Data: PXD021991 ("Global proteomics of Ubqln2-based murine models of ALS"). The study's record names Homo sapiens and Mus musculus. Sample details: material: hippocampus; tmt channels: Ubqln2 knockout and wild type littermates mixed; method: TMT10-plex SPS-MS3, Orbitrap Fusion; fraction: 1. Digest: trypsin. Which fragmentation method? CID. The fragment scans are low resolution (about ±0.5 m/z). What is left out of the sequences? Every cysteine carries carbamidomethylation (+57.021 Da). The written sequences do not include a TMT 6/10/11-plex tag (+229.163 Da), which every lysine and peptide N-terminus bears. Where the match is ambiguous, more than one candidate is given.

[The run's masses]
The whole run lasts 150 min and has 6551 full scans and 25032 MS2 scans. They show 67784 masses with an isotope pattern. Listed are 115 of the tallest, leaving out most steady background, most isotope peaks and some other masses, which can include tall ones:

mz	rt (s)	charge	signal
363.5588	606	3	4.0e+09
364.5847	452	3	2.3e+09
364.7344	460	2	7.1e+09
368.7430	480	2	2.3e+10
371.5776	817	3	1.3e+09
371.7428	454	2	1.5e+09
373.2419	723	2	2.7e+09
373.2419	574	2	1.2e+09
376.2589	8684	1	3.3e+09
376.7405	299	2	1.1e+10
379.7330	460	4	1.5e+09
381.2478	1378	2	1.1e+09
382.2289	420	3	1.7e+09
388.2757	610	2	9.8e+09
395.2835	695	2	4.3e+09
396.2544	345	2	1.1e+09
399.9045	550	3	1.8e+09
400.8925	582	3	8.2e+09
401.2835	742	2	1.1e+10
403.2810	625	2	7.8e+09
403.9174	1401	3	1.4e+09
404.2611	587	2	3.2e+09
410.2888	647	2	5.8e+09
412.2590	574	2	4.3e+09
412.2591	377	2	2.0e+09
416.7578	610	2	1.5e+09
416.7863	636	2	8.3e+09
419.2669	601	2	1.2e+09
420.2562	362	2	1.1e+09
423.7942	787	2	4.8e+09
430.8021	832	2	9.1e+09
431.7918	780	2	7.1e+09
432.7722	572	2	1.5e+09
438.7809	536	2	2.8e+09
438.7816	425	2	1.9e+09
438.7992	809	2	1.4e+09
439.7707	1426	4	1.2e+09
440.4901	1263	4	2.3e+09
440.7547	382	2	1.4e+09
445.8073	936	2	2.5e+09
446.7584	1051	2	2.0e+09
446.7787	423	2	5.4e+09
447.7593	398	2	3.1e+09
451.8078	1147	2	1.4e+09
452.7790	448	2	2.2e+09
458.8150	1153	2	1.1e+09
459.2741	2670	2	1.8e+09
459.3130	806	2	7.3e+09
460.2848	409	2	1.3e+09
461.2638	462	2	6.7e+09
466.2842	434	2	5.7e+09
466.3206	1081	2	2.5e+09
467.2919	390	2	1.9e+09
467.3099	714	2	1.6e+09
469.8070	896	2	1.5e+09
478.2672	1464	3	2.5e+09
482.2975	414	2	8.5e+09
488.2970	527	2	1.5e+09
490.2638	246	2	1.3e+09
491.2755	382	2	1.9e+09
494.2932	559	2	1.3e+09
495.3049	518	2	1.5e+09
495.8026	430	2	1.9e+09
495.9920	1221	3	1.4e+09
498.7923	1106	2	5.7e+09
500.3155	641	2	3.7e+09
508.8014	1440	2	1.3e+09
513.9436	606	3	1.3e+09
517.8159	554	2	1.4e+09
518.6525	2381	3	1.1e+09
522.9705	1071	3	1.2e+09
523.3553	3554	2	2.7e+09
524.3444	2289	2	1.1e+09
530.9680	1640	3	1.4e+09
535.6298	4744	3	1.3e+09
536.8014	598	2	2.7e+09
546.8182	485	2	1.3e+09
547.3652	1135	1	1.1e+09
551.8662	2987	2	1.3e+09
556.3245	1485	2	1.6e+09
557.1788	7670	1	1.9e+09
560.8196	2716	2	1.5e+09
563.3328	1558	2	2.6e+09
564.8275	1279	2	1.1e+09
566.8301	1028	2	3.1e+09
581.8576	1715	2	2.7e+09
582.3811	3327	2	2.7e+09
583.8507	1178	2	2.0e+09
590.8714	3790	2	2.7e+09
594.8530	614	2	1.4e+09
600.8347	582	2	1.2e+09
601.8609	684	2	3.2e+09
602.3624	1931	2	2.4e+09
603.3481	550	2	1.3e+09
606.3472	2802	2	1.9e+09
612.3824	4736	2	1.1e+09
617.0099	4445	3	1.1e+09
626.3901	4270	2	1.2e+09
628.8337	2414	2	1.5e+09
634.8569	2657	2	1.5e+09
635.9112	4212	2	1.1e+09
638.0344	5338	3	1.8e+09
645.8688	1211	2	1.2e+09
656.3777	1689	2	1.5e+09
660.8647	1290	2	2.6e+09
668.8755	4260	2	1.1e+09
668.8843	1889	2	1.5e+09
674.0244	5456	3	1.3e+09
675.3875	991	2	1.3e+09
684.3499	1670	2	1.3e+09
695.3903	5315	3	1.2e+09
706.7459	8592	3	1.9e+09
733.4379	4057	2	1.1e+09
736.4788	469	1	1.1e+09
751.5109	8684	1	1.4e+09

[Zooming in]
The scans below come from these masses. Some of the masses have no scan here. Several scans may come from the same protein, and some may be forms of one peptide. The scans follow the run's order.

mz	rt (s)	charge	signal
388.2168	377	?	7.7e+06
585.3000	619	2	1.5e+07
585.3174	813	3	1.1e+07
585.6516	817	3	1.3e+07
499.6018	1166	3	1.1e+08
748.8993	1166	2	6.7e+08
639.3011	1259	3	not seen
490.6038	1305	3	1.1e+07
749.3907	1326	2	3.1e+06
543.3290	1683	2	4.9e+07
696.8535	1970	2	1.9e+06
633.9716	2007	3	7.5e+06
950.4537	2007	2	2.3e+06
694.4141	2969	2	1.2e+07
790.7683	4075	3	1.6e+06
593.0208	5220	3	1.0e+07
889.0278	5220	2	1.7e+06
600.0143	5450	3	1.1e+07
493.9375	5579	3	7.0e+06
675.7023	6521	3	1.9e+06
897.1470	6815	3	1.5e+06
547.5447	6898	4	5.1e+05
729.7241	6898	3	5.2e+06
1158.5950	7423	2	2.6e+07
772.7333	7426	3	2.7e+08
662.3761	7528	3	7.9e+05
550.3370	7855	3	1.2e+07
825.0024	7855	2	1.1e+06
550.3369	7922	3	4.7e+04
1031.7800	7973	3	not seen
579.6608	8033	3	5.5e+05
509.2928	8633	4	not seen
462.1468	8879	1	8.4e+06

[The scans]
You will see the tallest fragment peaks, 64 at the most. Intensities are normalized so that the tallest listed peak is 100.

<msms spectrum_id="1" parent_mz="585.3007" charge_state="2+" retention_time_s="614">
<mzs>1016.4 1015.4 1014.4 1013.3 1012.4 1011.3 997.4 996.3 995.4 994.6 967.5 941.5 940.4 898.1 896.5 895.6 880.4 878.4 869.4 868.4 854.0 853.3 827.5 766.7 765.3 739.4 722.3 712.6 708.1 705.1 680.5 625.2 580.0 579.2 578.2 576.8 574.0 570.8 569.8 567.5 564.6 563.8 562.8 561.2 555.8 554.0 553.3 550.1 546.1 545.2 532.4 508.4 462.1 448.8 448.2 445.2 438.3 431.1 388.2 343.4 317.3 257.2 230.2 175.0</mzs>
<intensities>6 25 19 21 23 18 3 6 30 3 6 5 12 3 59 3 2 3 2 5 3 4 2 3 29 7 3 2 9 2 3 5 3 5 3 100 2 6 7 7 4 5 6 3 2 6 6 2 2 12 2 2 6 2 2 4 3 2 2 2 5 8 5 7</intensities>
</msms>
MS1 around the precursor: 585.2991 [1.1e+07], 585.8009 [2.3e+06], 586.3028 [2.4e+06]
Peak labels:
175.0: y1
462.1: y4
625.2: y5
739.4: y6
853.3: y7
317.3: b1
431.1: b2
545.2: b3
708.1: b4
765.3: b5
896.5: b6
995.4: b7
257.2: y2-NH3
388.2: y3-NH3
445.2: y4-NH3
722.3: y6-NH3
878.4: b6-H2O
546.1: b3 isotope
996.3: b7 isotope
Candidate peptides:
- SNNYGMVR (99%)
Source protein: Contactin-1 (Cntn1, P12960)

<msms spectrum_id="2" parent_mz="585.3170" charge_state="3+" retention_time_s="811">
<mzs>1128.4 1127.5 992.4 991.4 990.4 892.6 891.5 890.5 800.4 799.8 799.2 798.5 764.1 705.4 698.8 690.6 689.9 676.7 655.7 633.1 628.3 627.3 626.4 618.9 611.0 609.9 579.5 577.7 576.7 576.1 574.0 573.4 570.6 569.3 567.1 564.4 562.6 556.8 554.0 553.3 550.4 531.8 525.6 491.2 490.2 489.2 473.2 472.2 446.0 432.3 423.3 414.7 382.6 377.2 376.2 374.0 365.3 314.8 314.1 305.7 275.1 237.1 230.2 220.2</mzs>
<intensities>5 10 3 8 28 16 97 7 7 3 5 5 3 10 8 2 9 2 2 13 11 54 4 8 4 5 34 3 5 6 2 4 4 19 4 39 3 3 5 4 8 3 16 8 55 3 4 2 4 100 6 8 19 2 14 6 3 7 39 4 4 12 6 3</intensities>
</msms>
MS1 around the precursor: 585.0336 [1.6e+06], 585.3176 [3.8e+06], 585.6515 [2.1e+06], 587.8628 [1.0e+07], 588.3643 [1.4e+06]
Peak labels:
376.2: y1
490.2: y2
627.3: y3
314.1: y3^2+
382.6: y4^2+
432.3: y5^2+
525.6: y7^2+
698.8: y10^2+
705.4: b4
891.5: b6
990.4: b7
1127.5: b8
564.4: b8^2+
633.1: b9^2+
472.2: y2-H2O
689.9: b10^2+ or y10-H2O^2+
579.5: prec-H2O^3+
377.2: y1 isotope
491.2: y2 isotope
628.3: y3 isotope
892.6: b6 isotope
991.4: b7 isotope
1128.4: b8 isotope
Candidate peptides:
- QAFEADVHHNK (99%)
Source protein: MAGUK p55 subfamily member 3 (Mpp3, O88910)

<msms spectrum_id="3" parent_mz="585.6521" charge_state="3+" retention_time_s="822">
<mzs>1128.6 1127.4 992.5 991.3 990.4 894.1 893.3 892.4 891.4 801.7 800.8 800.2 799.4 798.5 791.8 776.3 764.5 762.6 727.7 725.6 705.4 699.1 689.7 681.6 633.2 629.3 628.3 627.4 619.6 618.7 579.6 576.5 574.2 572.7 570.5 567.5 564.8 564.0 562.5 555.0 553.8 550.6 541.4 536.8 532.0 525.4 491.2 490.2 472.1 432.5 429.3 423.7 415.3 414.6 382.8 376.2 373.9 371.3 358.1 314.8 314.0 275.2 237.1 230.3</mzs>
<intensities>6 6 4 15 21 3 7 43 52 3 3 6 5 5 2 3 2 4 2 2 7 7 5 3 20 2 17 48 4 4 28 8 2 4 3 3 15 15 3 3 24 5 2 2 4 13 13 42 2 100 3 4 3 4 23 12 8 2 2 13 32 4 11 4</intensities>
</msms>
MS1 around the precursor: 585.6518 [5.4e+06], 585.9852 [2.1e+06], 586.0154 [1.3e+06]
Peak labels:
376.2: y1
490.2: y2
627.4: y3
314.0: y3^2+
764.5: y4
382.8: y4^2+
432.5: y5^2+
525.4: y7^2+
699.1: y10^2+
429.3: b2
576.5: b3
705.4: b4
776.3: b5
891.4: b6
990.4: b7
1127.4: b8
633.2: b9^2+
579.6: prec-H2O^3+
491.2: y2 isotope
628.3: y3 isotope
991.3: b7 isotope
Candidate peptides:
- QAFEADVHHNK via the M+1 peak (99%)
Source protein: MAGUK p55 subfamily member 3 (Mpp3, O88910)

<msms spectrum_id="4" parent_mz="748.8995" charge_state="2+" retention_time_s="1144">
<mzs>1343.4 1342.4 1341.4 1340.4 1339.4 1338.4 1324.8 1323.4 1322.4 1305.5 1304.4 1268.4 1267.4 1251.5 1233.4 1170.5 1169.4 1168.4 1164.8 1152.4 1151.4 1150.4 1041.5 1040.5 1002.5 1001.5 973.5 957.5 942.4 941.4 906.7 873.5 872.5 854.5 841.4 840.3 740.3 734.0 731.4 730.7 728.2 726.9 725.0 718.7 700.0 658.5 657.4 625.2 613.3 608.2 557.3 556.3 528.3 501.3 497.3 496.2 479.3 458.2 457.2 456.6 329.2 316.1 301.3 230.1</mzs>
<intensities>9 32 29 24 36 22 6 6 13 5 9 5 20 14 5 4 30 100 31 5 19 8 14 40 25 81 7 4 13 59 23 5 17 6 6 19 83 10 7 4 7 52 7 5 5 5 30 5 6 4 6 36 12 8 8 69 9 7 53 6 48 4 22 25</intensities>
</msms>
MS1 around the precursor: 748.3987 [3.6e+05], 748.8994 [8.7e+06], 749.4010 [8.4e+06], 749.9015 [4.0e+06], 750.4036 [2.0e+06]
Peak labels:
496.2: y4
625.2: y5
840.3: y7
941.4: y8
1040.5: y9
1168.4: y10
329.2: b1
457.2: b2
556.3: b3
657.4: b4
872.5: b6
1001.5: b7
316.1: y3-NH3
479.3: y4-NH3
608.2: y5-NH3
854.5: b6-H2O
301.3: a1
528.3: a3
973.5: a7
740.3: prec-H2O^2+
458.2: b2 isotope
497.3: y4 isotope
557.3: b3 isotope
658.5: b4 isotope
841.4: y7 isotope
873.5: b6 isotope
942.4: y8 isotope
1002.5: b7 isotope
1041.5: y9 isotope
1169.4: y10 isotope
Candidate peptides:
- VQVTSQEYSAR (99%)
Source protein: Contactin-1 (Cntn1, P12960)

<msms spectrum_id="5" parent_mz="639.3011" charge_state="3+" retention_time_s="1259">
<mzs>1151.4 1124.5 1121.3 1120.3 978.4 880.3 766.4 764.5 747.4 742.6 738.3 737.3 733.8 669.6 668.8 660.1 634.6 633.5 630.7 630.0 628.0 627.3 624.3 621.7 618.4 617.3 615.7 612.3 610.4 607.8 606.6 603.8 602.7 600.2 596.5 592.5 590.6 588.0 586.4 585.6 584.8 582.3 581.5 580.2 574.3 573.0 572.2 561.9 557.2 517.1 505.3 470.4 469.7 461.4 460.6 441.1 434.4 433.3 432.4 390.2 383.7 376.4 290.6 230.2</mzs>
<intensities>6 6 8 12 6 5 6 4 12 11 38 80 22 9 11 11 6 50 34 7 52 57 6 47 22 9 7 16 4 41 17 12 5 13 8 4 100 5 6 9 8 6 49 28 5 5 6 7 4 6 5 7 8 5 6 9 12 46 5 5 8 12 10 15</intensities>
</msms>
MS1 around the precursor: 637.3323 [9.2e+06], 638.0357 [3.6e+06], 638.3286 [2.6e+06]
Peak labels:
376.4: y1
433.3: y2
580.2: y3
290.6: y3^2+
766.4: y5
383.7: y5^2+
441.1: y6^2+
469.7: y7^2+
590.6: y10^2+
390.2: b1
574.3: b3
737.3: b4
978.4: b7
668.8: b11^2+
742.6: b12^2+
633.5: prec-H2O^3+
434.4: y2 isotope
738.3: b4 isotope
Candidate peptides:
- CPSYPGSGDGEM(+15.99)GK (99%)
Source protein: GDP-mannose 4,6 dehydratase (Gmds, Q8K0C9)

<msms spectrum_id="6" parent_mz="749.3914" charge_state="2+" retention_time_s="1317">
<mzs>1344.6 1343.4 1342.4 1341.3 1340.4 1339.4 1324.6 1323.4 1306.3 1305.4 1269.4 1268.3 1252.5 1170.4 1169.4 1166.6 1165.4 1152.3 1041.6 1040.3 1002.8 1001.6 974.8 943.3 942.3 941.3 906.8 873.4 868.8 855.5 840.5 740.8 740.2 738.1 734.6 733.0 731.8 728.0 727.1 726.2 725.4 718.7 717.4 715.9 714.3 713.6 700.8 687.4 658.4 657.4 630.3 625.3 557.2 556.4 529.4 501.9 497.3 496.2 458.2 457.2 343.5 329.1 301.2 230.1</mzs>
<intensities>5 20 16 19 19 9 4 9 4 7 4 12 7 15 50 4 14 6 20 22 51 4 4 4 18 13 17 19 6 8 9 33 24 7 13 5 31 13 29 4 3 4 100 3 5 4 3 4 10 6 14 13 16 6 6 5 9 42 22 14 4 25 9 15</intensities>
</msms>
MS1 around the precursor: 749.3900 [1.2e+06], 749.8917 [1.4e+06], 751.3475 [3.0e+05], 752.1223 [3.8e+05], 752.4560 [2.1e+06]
Against scan 4, the neutral mass is about 0.98 Da heavier. The peaks in common include scan 4's b1, y4, y5, y8 and y9.
Peak labels:
496.2: y4
625.3: y5
941.3: y8
1040.3: y9
1169.4: y10
329.1: b1
458.2: b2
557.2: b3
658.4: b4
873.4: b6
1165.4: b8
1252.5: b9
855.5: b6-H2O
1305.4: b10-H2O
301.2: a1
529.4: a3
630.3: a4
740.8: prec-H2O^2+
497.3: y4 isotope
1170.4: y10 isotope
1306.3: b10-H2O isotope
Candidate peptides:
- VQ(+0.98)VTSQEYSAR (70%)
- VQVTSQ(+0.98)EYSAR (25%)
Source protein: Contactin-1 (Cntn1, P12960)

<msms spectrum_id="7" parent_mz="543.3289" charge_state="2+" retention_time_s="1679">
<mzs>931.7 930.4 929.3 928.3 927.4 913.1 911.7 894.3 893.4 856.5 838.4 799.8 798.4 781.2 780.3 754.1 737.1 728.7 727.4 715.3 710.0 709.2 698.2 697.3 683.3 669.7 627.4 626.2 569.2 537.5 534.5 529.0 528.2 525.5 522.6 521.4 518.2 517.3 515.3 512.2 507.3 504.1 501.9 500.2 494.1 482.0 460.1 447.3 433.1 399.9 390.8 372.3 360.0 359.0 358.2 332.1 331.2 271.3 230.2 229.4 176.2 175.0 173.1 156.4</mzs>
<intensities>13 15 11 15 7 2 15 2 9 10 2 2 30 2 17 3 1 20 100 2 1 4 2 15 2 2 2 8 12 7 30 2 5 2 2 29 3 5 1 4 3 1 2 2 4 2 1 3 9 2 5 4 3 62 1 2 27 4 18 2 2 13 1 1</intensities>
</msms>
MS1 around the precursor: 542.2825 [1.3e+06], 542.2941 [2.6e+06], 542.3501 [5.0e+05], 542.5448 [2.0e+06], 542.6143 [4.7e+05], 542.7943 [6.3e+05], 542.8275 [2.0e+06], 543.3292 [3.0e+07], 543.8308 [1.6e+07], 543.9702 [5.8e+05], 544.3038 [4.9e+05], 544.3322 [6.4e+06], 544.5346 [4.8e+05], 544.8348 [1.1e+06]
Peak labels:
175.0: y1
517.3: y5
727.4: y7
359.0: b1
569.2: b3
626.2: b4
697.3: b5
798.4: b6
372.3: y3-NH3
893.4: b7-H2O
331.2: a1
534.5: prec-H2O^2+
360.0: b1 isotope
627.4: b4 isotope
698.2: b5 isotope
894.3: b7-H2O isotope
Candidate peptides:
- EPLGATIR (99%)
Source protein: MAGUK p55 subfamily member 3 (Mpp3, O88910)

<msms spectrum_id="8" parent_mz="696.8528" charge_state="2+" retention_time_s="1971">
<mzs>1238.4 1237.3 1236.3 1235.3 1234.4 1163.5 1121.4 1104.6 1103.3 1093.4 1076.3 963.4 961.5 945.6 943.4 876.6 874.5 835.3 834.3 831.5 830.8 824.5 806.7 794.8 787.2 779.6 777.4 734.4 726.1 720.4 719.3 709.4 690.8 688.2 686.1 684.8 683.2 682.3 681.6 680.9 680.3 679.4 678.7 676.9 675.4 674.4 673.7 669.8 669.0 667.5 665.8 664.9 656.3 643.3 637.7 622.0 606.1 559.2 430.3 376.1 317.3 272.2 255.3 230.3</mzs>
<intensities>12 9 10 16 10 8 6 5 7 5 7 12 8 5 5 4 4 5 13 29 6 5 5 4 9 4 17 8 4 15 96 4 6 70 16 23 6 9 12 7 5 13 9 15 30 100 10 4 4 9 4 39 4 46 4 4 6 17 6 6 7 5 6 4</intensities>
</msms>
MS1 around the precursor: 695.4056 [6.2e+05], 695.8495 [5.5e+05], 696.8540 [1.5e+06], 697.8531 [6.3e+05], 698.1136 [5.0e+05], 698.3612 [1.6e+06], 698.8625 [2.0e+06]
Peak labels:
272.2: y2
719.3: y6
834.3: y7
963.4: y8
317.3: b1
430.3: b2
559.2: b3
674.4: b4
874.5: b6
961.5: b7
1121.4: b8
656.3: b4-H2O
943.4: b7-H2O
688.2: prec-H2O^2+
675.4: b4 isotope
720.4: y6 isotope
835.3: y7 isotope
Candidate peptides:
- SLEDLSSCPR (99%)
Source protein: Glutamate receptor ionotropic, NMDA 2D (Grin2d, Q03391)

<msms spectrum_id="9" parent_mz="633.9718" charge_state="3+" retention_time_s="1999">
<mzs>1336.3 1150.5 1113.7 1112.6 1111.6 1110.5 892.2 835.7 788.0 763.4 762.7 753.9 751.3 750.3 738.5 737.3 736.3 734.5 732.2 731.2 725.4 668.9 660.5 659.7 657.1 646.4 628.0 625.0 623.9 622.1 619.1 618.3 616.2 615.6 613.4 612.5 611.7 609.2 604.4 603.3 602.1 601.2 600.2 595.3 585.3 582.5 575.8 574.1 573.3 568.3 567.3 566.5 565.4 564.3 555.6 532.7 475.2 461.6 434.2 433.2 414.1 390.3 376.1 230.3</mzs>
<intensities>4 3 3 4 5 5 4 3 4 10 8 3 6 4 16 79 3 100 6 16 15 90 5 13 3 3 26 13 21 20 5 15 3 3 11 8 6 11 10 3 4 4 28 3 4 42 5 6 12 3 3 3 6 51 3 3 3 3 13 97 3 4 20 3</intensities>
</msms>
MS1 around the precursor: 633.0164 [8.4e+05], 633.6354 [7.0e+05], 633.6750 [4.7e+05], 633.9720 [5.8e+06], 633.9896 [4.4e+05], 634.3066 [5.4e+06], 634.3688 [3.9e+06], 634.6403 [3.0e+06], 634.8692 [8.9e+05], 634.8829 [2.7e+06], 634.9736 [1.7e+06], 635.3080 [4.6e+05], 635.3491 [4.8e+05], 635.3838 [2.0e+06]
Against scan 5, this peptide measures about 15.99 Da lighter. Shared peaks include that scan's b1, b4, b11^2+, y1 and y2. Shifted by that mass, divided by the ion's charge: that scan's b12^2+ to 734.5, y3 to 564.3, y5 to 750.3, y7^2+ to 461.6, y10^2+ to 582.5.
Peak labels:
376.1: y1
433.2: y2
564.3: y3
750.3: y5
461.6: y7^2+
582.5: y10^2+
390.3: b1
737.3: b4
1150.5: b9
575.8: b9^2+
604.4: b10^2+
668.9: b11^2+
734.5: b12^2+
762.7: b13^2+
573.3: y10-H2O^2+
595.3: b10-H2O^2+
659.7: b11-H2O^2+
725.4: b12-H2O^2+
753.9: b13-H2O^2+
628.0: prec-H2O^3+
434.2: y2 isotope
565.4: y3 isotope
Candidate peptides:
- CPSYPGSGDGEMGK (99%)
Source protein: GDP-mannose 4,6 dehydratase (Gmds, Q8K0C9)

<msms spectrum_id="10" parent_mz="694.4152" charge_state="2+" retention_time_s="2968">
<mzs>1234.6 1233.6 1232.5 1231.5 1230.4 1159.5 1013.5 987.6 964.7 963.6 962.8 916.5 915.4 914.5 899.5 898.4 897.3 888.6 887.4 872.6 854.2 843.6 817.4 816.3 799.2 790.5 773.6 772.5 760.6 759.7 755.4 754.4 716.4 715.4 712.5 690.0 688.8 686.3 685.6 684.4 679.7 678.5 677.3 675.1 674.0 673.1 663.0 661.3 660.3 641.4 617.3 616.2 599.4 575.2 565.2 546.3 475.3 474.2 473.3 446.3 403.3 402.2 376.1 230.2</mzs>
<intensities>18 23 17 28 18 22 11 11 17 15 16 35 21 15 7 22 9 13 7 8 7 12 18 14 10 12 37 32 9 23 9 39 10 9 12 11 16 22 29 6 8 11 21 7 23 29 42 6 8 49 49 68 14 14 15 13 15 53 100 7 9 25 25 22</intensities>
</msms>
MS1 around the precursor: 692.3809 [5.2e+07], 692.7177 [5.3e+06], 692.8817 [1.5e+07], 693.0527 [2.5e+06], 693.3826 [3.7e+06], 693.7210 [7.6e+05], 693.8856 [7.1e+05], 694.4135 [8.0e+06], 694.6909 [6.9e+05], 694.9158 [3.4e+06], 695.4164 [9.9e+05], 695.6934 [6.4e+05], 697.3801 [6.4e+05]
Peak labels:
376.1: y1
772.5: y5
402.2: b2
616.2: b4
715.4: b5
816.3: b6
915.4: b7
473.3: y2 or a3
685.6: prec-H2O^2+
403.3: b2 isotope
Candidate peptides:
- GDVDVTVPK (95%)
Source protein: AHNAK nucleoprotein (Ahnak, E9Q616)

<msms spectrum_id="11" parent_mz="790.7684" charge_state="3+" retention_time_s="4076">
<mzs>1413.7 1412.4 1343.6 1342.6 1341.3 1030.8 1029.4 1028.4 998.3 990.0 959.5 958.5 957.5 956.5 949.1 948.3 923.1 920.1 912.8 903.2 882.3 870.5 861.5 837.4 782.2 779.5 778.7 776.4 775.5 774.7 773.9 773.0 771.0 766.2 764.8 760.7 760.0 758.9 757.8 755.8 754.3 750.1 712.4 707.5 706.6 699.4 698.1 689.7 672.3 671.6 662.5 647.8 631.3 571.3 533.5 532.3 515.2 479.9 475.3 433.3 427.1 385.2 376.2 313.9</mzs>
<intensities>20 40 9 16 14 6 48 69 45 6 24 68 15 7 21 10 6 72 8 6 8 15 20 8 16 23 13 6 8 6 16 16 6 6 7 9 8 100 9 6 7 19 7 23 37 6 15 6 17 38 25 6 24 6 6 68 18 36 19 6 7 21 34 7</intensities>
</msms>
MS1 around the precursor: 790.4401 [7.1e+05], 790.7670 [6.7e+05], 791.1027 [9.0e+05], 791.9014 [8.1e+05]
Peak labels:
376.2: y1
475.3: y2
532.3: y3
631.3: y4
958.5: y7
479.9: y7^2+
1342.6: y11
672.3: y11^2+
764.8: y13^2+
957.5: b7
1028.4: b8
870.5: b15^2+
920.1: b16^2+
948.3: b17^2+
998.3: b18^2+
861.5: y6 or b15-H2O^2+
533.5: y3 isotope
959.5: y7 isotope
1029.4: b8 isotope
1343.6: y11 isotope
Candidate peptides:
- VINSAQDAPSEAPTEVGVK (99%)
Source protein: Contactin-1 (Cntn1, P12960)

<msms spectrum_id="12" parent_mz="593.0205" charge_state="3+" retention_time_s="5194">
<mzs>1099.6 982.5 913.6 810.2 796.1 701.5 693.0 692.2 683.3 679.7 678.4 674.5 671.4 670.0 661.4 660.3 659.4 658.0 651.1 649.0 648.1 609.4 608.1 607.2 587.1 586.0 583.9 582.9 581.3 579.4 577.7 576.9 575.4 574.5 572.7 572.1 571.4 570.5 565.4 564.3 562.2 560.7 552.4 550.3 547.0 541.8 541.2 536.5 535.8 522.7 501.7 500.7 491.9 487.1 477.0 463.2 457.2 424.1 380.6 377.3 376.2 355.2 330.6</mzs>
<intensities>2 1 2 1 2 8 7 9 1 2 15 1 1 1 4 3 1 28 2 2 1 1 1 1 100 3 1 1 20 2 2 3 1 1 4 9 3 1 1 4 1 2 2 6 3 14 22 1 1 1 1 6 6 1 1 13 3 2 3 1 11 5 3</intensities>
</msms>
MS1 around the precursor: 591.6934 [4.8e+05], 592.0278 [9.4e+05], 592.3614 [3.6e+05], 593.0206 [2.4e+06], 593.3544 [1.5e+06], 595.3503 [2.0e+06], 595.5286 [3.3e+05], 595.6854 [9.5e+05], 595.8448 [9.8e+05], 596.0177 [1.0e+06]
Peak labels:
376.2: y1
463.2: y2
564.3: y3
678.4: y4
913.6: b6
457.2: b6^2+
500.7: b7^2+
550.3: b8^2+
658.0: b10^2+
660.3: y4-H2O
491.9: b7-H2O^2+
692.2: b11-H2O^2+
541.2: b3-NH3 or b8-H2O^2+
587.1: prec-H2O^3+
377.3: y1 isotope
565.4: y3 isotope
Candidate peptides:
- QISILESVNTSK (99%)
Source protein: E3 UFM1-protein ligase 1 (Ufl1, Q8CCJ3)

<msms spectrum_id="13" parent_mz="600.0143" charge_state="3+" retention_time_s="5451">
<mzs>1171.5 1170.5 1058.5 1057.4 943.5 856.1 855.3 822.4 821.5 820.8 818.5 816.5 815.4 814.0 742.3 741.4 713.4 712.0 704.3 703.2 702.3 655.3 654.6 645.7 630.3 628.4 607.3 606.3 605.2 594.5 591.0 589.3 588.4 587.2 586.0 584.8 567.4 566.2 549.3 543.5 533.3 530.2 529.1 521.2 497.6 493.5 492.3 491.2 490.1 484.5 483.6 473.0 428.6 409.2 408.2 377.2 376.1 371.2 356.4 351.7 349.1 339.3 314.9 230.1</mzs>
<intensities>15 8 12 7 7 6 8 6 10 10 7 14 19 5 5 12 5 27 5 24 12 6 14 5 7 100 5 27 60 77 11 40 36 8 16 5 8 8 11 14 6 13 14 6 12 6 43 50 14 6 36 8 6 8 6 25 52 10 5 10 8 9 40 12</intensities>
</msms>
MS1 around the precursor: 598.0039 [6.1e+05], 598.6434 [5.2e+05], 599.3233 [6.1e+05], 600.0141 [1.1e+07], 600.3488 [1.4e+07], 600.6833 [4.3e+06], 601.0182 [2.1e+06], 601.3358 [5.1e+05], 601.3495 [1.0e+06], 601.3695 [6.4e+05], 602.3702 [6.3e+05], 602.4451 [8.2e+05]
Peak labels:
376.1: y1
491.2: y2
628.4: y3
314.9: y3^2+
741.4: y4
371.2: y4^2+
855.3: y5
428.6: y5^2+
549.3: y7^2+
655.3: y9^2+
490.1: b2
605.2: b3
702.3: b4
351.7: b4^2+
815.4: b5
408.2: b5^2+
943.5: b6
1057.4: b7
529.1: b7^2+
1170.5: b8
586.0: b8^2+
712.0: b10^2+
588.4: y8-H2O^2+
349.1: a1
606.3: b3 isotope
742.3: y4 isotope
Candidate peptides:
- FIDPLQNLHDK (99%)
Source protein: Endophilin-A1 (Sh3gl2, Q62420)

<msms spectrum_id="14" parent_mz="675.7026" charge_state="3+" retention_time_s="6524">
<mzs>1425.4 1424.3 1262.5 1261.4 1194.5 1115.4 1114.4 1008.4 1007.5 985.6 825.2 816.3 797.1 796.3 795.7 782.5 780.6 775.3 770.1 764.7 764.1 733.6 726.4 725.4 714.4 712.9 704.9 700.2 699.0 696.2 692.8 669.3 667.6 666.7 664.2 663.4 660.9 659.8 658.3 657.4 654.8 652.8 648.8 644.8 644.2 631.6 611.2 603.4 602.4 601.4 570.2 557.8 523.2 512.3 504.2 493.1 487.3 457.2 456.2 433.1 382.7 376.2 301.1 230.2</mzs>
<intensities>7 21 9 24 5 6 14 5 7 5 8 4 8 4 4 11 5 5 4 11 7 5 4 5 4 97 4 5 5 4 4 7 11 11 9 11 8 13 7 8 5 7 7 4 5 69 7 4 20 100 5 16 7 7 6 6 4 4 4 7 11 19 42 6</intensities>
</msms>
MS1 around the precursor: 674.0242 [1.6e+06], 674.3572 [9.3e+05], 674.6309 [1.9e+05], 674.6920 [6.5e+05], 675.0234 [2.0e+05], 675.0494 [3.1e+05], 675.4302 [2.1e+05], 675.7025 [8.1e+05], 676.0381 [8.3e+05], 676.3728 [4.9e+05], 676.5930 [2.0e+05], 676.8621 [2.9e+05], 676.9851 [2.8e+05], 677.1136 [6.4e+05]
Peak labels: none
Candidate peptides: not identified

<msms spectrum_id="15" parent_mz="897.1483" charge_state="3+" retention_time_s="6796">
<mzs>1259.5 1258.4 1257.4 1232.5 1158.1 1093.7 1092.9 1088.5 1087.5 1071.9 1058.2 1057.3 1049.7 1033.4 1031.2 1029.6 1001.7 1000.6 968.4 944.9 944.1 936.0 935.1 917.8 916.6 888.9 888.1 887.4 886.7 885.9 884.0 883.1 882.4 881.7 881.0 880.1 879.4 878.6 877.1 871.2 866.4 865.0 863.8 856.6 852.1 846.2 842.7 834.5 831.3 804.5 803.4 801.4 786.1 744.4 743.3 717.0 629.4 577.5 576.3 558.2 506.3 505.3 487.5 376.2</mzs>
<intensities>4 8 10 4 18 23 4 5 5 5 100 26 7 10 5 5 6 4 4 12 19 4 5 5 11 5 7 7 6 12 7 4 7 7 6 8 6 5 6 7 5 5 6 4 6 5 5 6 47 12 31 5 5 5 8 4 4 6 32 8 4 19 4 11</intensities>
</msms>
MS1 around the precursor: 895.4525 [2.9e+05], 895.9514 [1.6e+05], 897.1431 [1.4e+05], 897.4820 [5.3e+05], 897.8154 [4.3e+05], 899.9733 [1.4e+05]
Peak labels:
376.2: y1
505.3: y2
576.3: y3
803.4: y5
916.6: y6
1029.6: y7
717.0: y10^2+
866.4: y13^2+
743.3: b6
1087.5: b9
831.3: b14^2+
887.4: b15^2+
944.1: b16^2+
1057.3: b18^2+
558.2: y3-H2O
506.3: y2 isotope
804.5: y5 isotope
917.8: y6 isotope
Candidate peptides:
- AAQSGVSQEAVCNEIINIAEK (99%)
Source protein: Sorbin and SH3 domain containing 1 (Sorbs1, A0A668KL65)

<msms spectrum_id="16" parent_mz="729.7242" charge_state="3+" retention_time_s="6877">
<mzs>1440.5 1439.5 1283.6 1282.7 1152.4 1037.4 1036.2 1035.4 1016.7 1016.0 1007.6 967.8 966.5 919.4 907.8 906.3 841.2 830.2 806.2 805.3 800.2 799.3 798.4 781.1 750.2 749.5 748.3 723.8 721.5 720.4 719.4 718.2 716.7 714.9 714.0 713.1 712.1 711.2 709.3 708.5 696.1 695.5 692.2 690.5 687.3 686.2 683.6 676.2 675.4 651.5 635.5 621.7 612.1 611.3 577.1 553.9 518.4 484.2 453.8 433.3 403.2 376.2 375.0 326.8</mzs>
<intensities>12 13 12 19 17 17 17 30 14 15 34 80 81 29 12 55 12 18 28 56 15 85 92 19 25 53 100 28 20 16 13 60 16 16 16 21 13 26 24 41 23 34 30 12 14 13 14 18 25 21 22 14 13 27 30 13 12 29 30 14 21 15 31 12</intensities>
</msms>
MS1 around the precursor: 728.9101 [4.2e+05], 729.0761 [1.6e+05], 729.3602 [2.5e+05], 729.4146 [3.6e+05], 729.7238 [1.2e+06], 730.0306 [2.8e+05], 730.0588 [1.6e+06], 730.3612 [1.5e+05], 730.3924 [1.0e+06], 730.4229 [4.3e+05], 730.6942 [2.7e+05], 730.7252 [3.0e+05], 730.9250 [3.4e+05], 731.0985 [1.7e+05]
Peak labels:
748.3: y6
375.0: y6^2+
805.3: y7
403.2: y7^2+
906.3: y8
453.8: y8^2+
1035.4: y9
518.4: y9^2+
611.3: y10^2+
695.5: y12^2+
798.4: b6
966.5: b8
1152.4: b9
577.1: b9^2+
692.2: b11^2+
720.4: b12^2+
723.8: prec-H2O^3+
749.5: y6 isotope
806.2: y7 isotope
1036.2: y9 isotope
Candidate peptides:
- PLGGPFPAWETGPPELHR (99%)
Source protein: Sorbin and SH3 domain containing 1 (Sorbs1, A0A668KL65)

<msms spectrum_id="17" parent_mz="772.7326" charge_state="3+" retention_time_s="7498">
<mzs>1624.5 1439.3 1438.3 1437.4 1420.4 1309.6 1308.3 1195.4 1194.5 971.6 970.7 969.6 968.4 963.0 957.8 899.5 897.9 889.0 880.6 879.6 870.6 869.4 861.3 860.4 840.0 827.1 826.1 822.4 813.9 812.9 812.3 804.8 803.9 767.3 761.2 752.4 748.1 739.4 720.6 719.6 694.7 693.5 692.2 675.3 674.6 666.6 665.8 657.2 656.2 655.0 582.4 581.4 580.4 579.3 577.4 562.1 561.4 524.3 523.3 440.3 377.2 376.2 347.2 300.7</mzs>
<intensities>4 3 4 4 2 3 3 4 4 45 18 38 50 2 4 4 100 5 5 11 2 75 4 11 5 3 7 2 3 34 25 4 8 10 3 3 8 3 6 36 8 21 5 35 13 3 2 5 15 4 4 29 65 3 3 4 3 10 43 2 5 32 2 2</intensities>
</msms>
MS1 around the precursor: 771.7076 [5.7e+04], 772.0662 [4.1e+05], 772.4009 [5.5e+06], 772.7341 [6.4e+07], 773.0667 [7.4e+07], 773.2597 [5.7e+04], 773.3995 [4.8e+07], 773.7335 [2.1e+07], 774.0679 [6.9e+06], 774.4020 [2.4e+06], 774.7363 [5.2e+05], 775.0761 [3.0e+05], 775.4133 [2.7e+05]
Peak labels:
376.2: y1
523.3: y2
580.4: y3
693.5: y4
879.6: y6
440.3: y6^2+
562.1: y8^2+
674.6: y10^2+
812.9: y12^2+
577.4: b3
968.4: b6
1194.5: b8
655.0: b9^2+
719.6: b10^2+
748.1: b11^2+
812.3: b12^2+
869.4: b13^2+
897.9: b14^2+
860.4: b13-H2O^2+ or b13-NH3^2+
377.2: y1 isotope
524.3: y2 isotope
581.4: y3 isotope
880.6: y6 isotope
969.6: b6 isotope
Candidate peptides:
- ALYDFEPENEGELGFK (99%)
Source protein: Endophilin-A1 (Sh3gl2, Q62420)

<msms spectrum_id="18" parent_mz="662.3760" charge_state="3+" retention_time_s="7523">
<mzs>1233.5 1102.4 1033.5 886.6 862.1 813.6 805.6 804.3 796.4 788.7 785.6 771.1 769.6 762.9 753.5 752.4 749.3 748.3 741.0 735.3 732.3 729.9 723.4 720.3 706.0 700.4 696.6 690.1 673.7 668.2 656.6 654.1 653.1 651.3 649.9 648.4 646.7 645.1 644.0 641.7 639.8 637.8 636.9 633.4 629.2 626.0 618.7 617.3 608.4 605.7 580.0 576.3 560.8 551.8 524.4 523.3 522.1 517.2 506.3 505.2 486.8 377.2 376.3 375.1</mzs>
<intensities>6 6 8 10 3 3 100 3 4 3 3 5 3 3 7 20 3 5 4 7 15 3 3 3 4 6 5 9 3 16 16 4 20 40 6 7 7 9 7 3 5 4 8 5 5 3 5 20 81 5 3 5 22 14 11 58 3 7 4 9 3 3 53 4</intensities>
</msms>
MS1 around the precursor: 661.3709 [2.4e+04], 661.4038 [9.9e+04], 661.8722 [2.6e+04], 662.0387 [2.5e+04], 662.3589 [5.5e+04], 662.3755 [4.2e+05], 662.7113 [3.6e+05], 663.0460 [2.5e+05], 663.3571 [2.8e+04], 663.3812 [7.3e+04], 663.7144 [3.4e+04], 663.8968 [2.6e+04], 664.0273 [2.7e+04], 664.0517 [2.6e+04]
Peak labels:
376.3: y1
523.3: y2
651.3: y3
752.4: y4
629.2: b4
700.4: b5
886.6: b7
1033.5: b8
517.2: b8^2+
560.8: b9^2+
1233.5: b10
617.3: b10^2+
668.2: b11^2+
732.3: b12^2+
805.6: b13^2+
505.2: y2-H2O
633.4: y3-H2O
551.8: b9-H2O^2+
656.6: prec-H2O^3+
377.2: y1 isotope
524.4: y2 isotope
Candidate peptides:
- QASLAADFSITQFK (99%)
Source protein: Probable phospholipid-transporting ATPase IIA (Atp9a, O70228)

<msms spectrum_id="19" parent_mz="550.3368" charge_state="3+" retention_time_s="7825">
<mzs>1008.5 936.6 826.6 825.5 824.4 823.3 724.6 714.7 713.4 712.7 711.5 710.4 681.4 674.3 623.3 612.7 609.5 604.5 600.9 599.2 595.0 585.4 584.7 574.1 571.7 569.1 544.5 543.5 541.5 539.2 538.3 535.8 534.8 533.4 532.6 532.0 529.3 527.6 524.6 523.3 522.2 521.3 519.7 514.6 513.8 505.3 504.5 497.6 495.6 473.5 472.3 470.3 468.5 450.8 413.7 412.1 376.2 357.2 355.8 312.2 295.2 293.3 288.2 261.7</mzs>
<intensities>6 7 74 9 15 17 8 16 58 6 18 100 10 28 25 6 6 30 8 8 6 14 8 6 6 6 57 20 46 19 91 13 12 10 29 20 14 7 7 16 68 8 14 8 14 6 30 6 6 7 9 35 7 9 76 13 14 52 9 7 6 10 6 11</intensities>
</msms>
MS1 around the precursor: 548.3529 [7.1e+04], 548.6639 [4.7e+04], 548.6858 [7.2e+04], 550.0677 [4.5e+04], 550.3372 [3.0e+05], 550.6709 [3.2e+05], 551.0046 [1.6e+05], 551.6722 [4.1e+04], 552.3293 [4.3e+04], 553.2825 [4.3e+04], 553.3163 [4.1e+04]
Peak labels:
288.2: y2
522.2: y4
261.7: y4^2+
623.3: y5
312.2: y5^2+
710.4: y6
412.1: y7^2+
936.6: y8
532.6: y9^2+
472.3: b2
585.4: b3
713.4: b4
357.2: b4^2+
826.6: b5
413.7: b5^2+
470.3: b6^2+
513.8: b7^2+
681.4: b10^2+
1008.5: b7-H2O
355.8: y6^2+ or y9^3+
544.5: prec-H2O^3+
523.3: y4 isotope
711.5: y6 isotope
Candidate peptides:
- ELLQLLSTPHLR (99%)
Source protein: MAGUK p55 subfamily member 3 (Mpp3, O88910)

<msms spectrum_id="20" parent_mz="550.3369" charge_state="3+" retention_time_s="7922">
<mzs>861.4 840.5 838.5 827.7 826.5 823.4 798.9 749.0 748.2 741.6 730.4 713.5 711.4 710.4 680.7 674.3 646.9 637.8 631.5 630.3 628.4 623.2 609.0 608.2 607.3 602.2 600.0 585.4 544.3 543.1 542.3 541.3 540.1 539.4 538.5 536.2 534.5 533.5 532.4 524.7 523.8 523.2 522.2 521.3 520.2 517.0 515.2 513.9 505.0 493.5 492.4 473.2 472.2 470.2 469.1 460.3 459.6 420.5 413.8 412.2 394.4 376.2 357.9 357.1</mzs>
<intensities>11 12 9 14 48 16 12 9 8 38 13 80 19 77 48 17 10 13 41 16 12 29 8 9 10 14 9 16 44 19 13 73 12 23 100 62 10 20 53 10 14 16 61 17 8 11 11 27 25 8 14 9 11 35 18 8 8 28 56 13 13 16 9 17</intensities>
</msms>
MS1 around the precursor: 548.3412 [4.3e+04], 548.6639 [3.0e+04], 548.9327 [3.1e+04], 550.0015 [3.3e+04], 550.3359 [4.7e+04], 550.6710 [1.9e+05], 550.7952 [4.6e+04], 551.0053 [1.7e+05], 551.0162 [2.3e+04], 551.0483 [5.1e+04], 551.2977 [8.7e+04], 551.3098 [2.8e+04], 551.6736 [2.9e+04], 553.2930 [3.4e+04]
The same precursor as scan 19, but 2 min later. Recurring here: scan 19's b4, b5, b6^2+, b7^2+, y4, y5, y6 and y7^2+.
Peak labels:
522.2: y4
623.2: y5
710.4: y6
823.4: y7
412.2: y7^2+
469.1: y8^2+
472.2: b2
585.4: b3
713.5: b4
826.5: b5
470.2: b6^2+
513.9: b7^2+
544.3: prec-H2O^3+
523.2: y4 isotope
711.4: y6 isotope
827.7: b5 isotope
Candidate peptides:
- ELLQLLSTPHLR (99%)
Source protein: MAGUK p55 subfamily member 3 (Mpp3, O88910)

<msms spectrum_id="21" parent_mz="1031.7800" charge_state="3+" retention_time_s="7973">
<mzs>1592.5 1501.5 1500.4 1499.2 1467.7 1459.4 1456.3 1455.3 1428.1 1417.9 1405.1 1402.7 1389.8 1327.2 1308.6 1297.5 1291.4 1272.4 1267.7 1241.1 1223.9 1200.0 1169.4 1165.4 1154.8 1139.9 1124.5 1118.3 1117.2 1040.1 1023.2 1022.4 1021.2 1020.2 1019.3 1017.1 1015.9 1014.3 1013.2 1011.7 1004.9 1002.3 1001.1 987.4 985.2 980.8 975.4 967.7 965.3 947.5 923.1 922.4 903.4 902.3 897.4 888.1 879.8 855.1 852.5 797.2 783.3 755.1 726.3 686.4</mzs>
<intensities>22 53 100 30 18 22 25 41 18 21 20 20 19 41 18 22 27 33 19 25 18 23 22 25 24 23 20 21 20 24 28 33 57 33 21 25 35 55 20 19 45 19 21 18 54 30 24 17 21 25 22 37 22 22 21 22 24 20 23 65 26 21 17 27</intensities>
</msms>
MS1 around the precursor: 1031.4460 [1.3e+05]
Peak labels:
755.1: y6
902.3: y7
1455.3: b10
1592.5: b11
797.2: b11^2+
1459.4: b22^2+
1456.3: b10 isotope
Candidate peptides:
- MVCCSAWSEDHPICNLFTCGFDR via the M+2 peak (35%)
- MVCCSAWSEDHPICN(+0.98)LFTCGFDR via the M+1 peak (10%)
- something else (55%)
Source protein: WD repeat-containing protein 37 (Wdr37, Q8CBE3), if the peptide is right

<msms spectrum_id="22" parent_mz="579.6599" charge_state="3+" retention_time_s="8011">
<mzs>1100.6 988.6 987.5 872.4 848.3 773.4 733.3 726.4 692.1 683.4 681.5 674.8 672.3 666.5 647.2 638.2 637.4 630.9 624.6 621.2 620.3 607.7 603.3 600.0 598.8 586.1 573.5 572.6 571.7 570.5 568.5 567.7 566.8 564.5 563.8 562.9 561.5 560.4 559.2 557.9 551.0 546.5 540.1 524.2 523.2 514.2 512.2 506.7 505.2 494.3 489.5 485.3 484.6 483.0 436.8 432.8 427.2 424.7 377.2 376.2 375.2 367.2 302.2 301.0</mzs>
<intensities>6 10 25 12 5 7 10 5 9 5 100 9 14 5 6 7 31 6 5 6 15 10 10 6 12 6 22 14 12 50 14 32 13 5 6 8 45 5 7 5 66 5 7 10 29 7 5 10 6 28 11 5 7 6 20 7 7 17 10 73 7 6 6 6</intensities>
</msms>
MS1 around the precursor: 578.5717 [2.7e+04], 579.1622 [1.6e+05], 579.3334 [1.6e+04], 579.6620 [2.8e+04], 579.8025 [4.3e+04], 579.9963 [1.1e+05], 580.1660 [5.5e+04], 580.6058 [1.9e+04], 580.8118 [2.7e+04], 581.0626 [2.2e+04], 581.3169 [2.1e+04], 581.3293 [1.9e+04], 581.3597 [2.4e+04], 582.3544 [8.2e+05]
Peak labels:
376.2: y1
523.2: y2
637.4: y3
483.0: y6^2+
561.5: b3
773.4: b5
872.4: b6
436.8: b6^2+
987.5: b7
494.3: b7^2+
1100.6: b8
551.0: b8^2+
607.7: b9^2+
681.5: b10^2+
620.3: y3-NH3
733.3: y4-NH3
598.8: b9-H2O^2+
672.3: b10-H2O^2+
377.2: y1 isotope
524.2: y2 isotope
621.2: y3-NH3 isotope
638.2: y3 isotope
988.6: b7 isotope
Candidate peptides:
- ISMPDVDLNFK (95%)
Source protein: AHNAK nucleoprotein (Ahnak, E9Q616)

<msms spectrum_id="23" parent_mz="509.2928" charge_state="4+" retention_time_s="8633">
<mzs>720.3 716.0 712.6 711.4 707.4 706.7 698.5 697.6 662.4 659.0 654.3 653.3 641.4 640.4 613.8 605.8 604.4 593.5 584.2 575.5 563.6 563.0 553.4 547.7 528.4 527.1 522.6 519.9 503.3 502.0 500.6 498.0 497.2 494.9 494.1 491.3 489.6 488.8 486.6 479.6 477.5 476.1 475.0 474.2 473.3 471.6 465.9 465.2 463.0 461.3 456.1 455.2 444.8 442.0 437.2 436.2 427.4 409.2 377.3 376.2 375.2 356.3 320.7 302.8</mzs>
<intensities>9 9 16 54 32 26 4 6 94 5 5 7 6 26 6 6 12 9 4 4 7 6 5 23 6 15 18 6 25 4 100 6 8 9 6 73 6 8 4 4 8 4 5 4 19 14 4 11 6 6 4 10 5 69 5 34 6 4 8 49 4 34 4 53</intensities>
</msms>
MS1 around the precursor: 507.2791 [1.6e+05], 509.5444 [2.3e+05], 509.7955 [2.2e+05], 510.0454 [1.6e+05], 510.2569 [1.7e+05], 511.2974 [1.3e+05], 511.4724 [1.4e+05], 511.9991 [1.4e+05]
Peak labels:
376.2: y1
604.4: y3
302.8: y3^2+
662.4: y9^2+
640.4: b4
711.4: b5
455.2: b7^2+
593.5: b9^2+
716.0: b11^2+
377.3: y1 isotope
641.4: b4 isotope
Candidate peptides:
- ILALAPTFEMNPMK (99%)
Source protein: Contactin-1 (Cntn1, P12960)

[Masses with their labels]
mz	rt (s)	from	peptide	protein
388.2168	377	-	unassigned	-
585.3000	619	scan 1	SNNYGMVR	Cntn1
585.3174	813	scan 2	QAFEADVHHNK	Mpp3
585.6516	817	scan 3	QAFEADVHHNK via the M+1 peak	Mpp3
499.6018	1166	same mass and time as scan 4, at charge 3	VQVTSQEYSAR	Cntn1
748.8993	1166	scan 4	VQVTSQEYSAR	Cntn1
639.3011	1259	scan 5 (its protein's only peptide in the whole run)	CPSYPGSGDGEM(+15.99)GK	Gmds (rests on one peptide)
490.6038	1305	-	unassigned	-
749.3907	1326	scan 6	VQ(+0.98)VTSQEYSAR (site uncertain)	Cntn1
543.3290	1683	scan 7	EPLGATIR	Mpp3
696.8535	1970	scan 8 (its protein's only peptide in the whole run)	SLEDLSSCPR	Grin2d (rests on one peptide)
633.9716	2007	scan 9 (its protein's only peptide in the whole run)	CPSYPGSGDGEMGK	Gmds (rests on one peptide)
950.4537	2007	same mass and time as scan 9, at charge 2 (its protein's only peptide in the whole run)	CPSYPGSGDGEMGK	Gmds (rests on one peptide)
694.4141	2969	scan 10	GDVDVTVPK	Ahnak
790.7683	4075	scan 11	VINSAQDAPSEAPTEVGVK	Cntn1
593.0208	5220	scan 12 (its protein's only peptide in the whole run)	QISILESVNTSK	Ufl1 (rests on one peptide)
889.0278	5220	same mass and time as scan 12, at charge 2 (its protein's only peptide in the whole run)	QISILESVNTSK	Ufl1 (rests on one peptide)
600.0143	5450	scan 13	FIDPLQNLHDK	Sh3gl2
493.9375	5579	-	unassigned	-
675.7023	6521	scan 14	unassigned	-
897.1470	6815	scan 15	AAQSGVSQEAVCNEIINIAEK	Sorbs1
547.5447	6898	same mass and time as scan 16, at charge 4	PLGGPFPAWETGPPELHR	Sorbs1
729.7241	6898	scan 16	PLGGPFPAWETGPPELHR	Sorbs1
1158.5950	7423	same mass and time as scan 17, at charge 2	ALYDFEPENEGELGFK	Sh3gl2
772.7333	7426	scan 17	ALYDFEPENEGELGFK	Sh3gl2
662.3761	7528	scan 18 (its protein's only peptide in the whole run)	QASLAADFSITQFK	Atp9a (rests on one peptide)
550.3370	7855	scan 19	ELLQLLSTPHLR	Mpp3
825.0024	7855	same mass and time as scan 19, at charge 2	ELLQLLSTPHLR	Mpp3
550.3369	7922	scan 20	ELLQLLSTPHLR	Mpp3
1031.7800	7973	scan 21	MVCCSAWSEDHPICNLFTCGFDR via the M+2 peak (only a guess)	Wdr37, if the peptide is right
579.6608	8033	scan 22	ISMPDVDLNFK	Ahnak
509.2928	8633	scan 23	ILALAPTFEMNPMK	Cntn1
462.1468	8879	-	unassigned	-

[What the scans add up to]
- Scans 1, 4, 6, 11 and 23: 4 peptides of Contactin-1 (Cntn1, P12960). These scans cover residues 117-124, 408-421, 802-820 and 859-869 of its 1020 residues.
- Scans 2, 3, 7, 19 and 20: 3 peptides of MAGUK p55 subfamily member 3 (Mpp3, O88910). These scans cover residues 90-101, 145-152 and 440-450 of its 568 residues.
- Scans 10 and 22: 2 peptides of AHNAK nucleoprotein (Ahnak, E9Q616). These scans cover residues 1893-1903 and 2117-2125 of its 5656 residues.
- Scans 13 and 17: 2 peptides of Endophilin-A1 (Sh3gl2, Q62420). These scans cover residues 139-149 and 297-312 of its 352 residues.
- Scans 15 and 16: 2 peptides of Sorbin and SH3 domain containing 1 (Sorbs1, A0A668KL65). These scans cover residues 850-867 and 875-895 of its 1005 residues.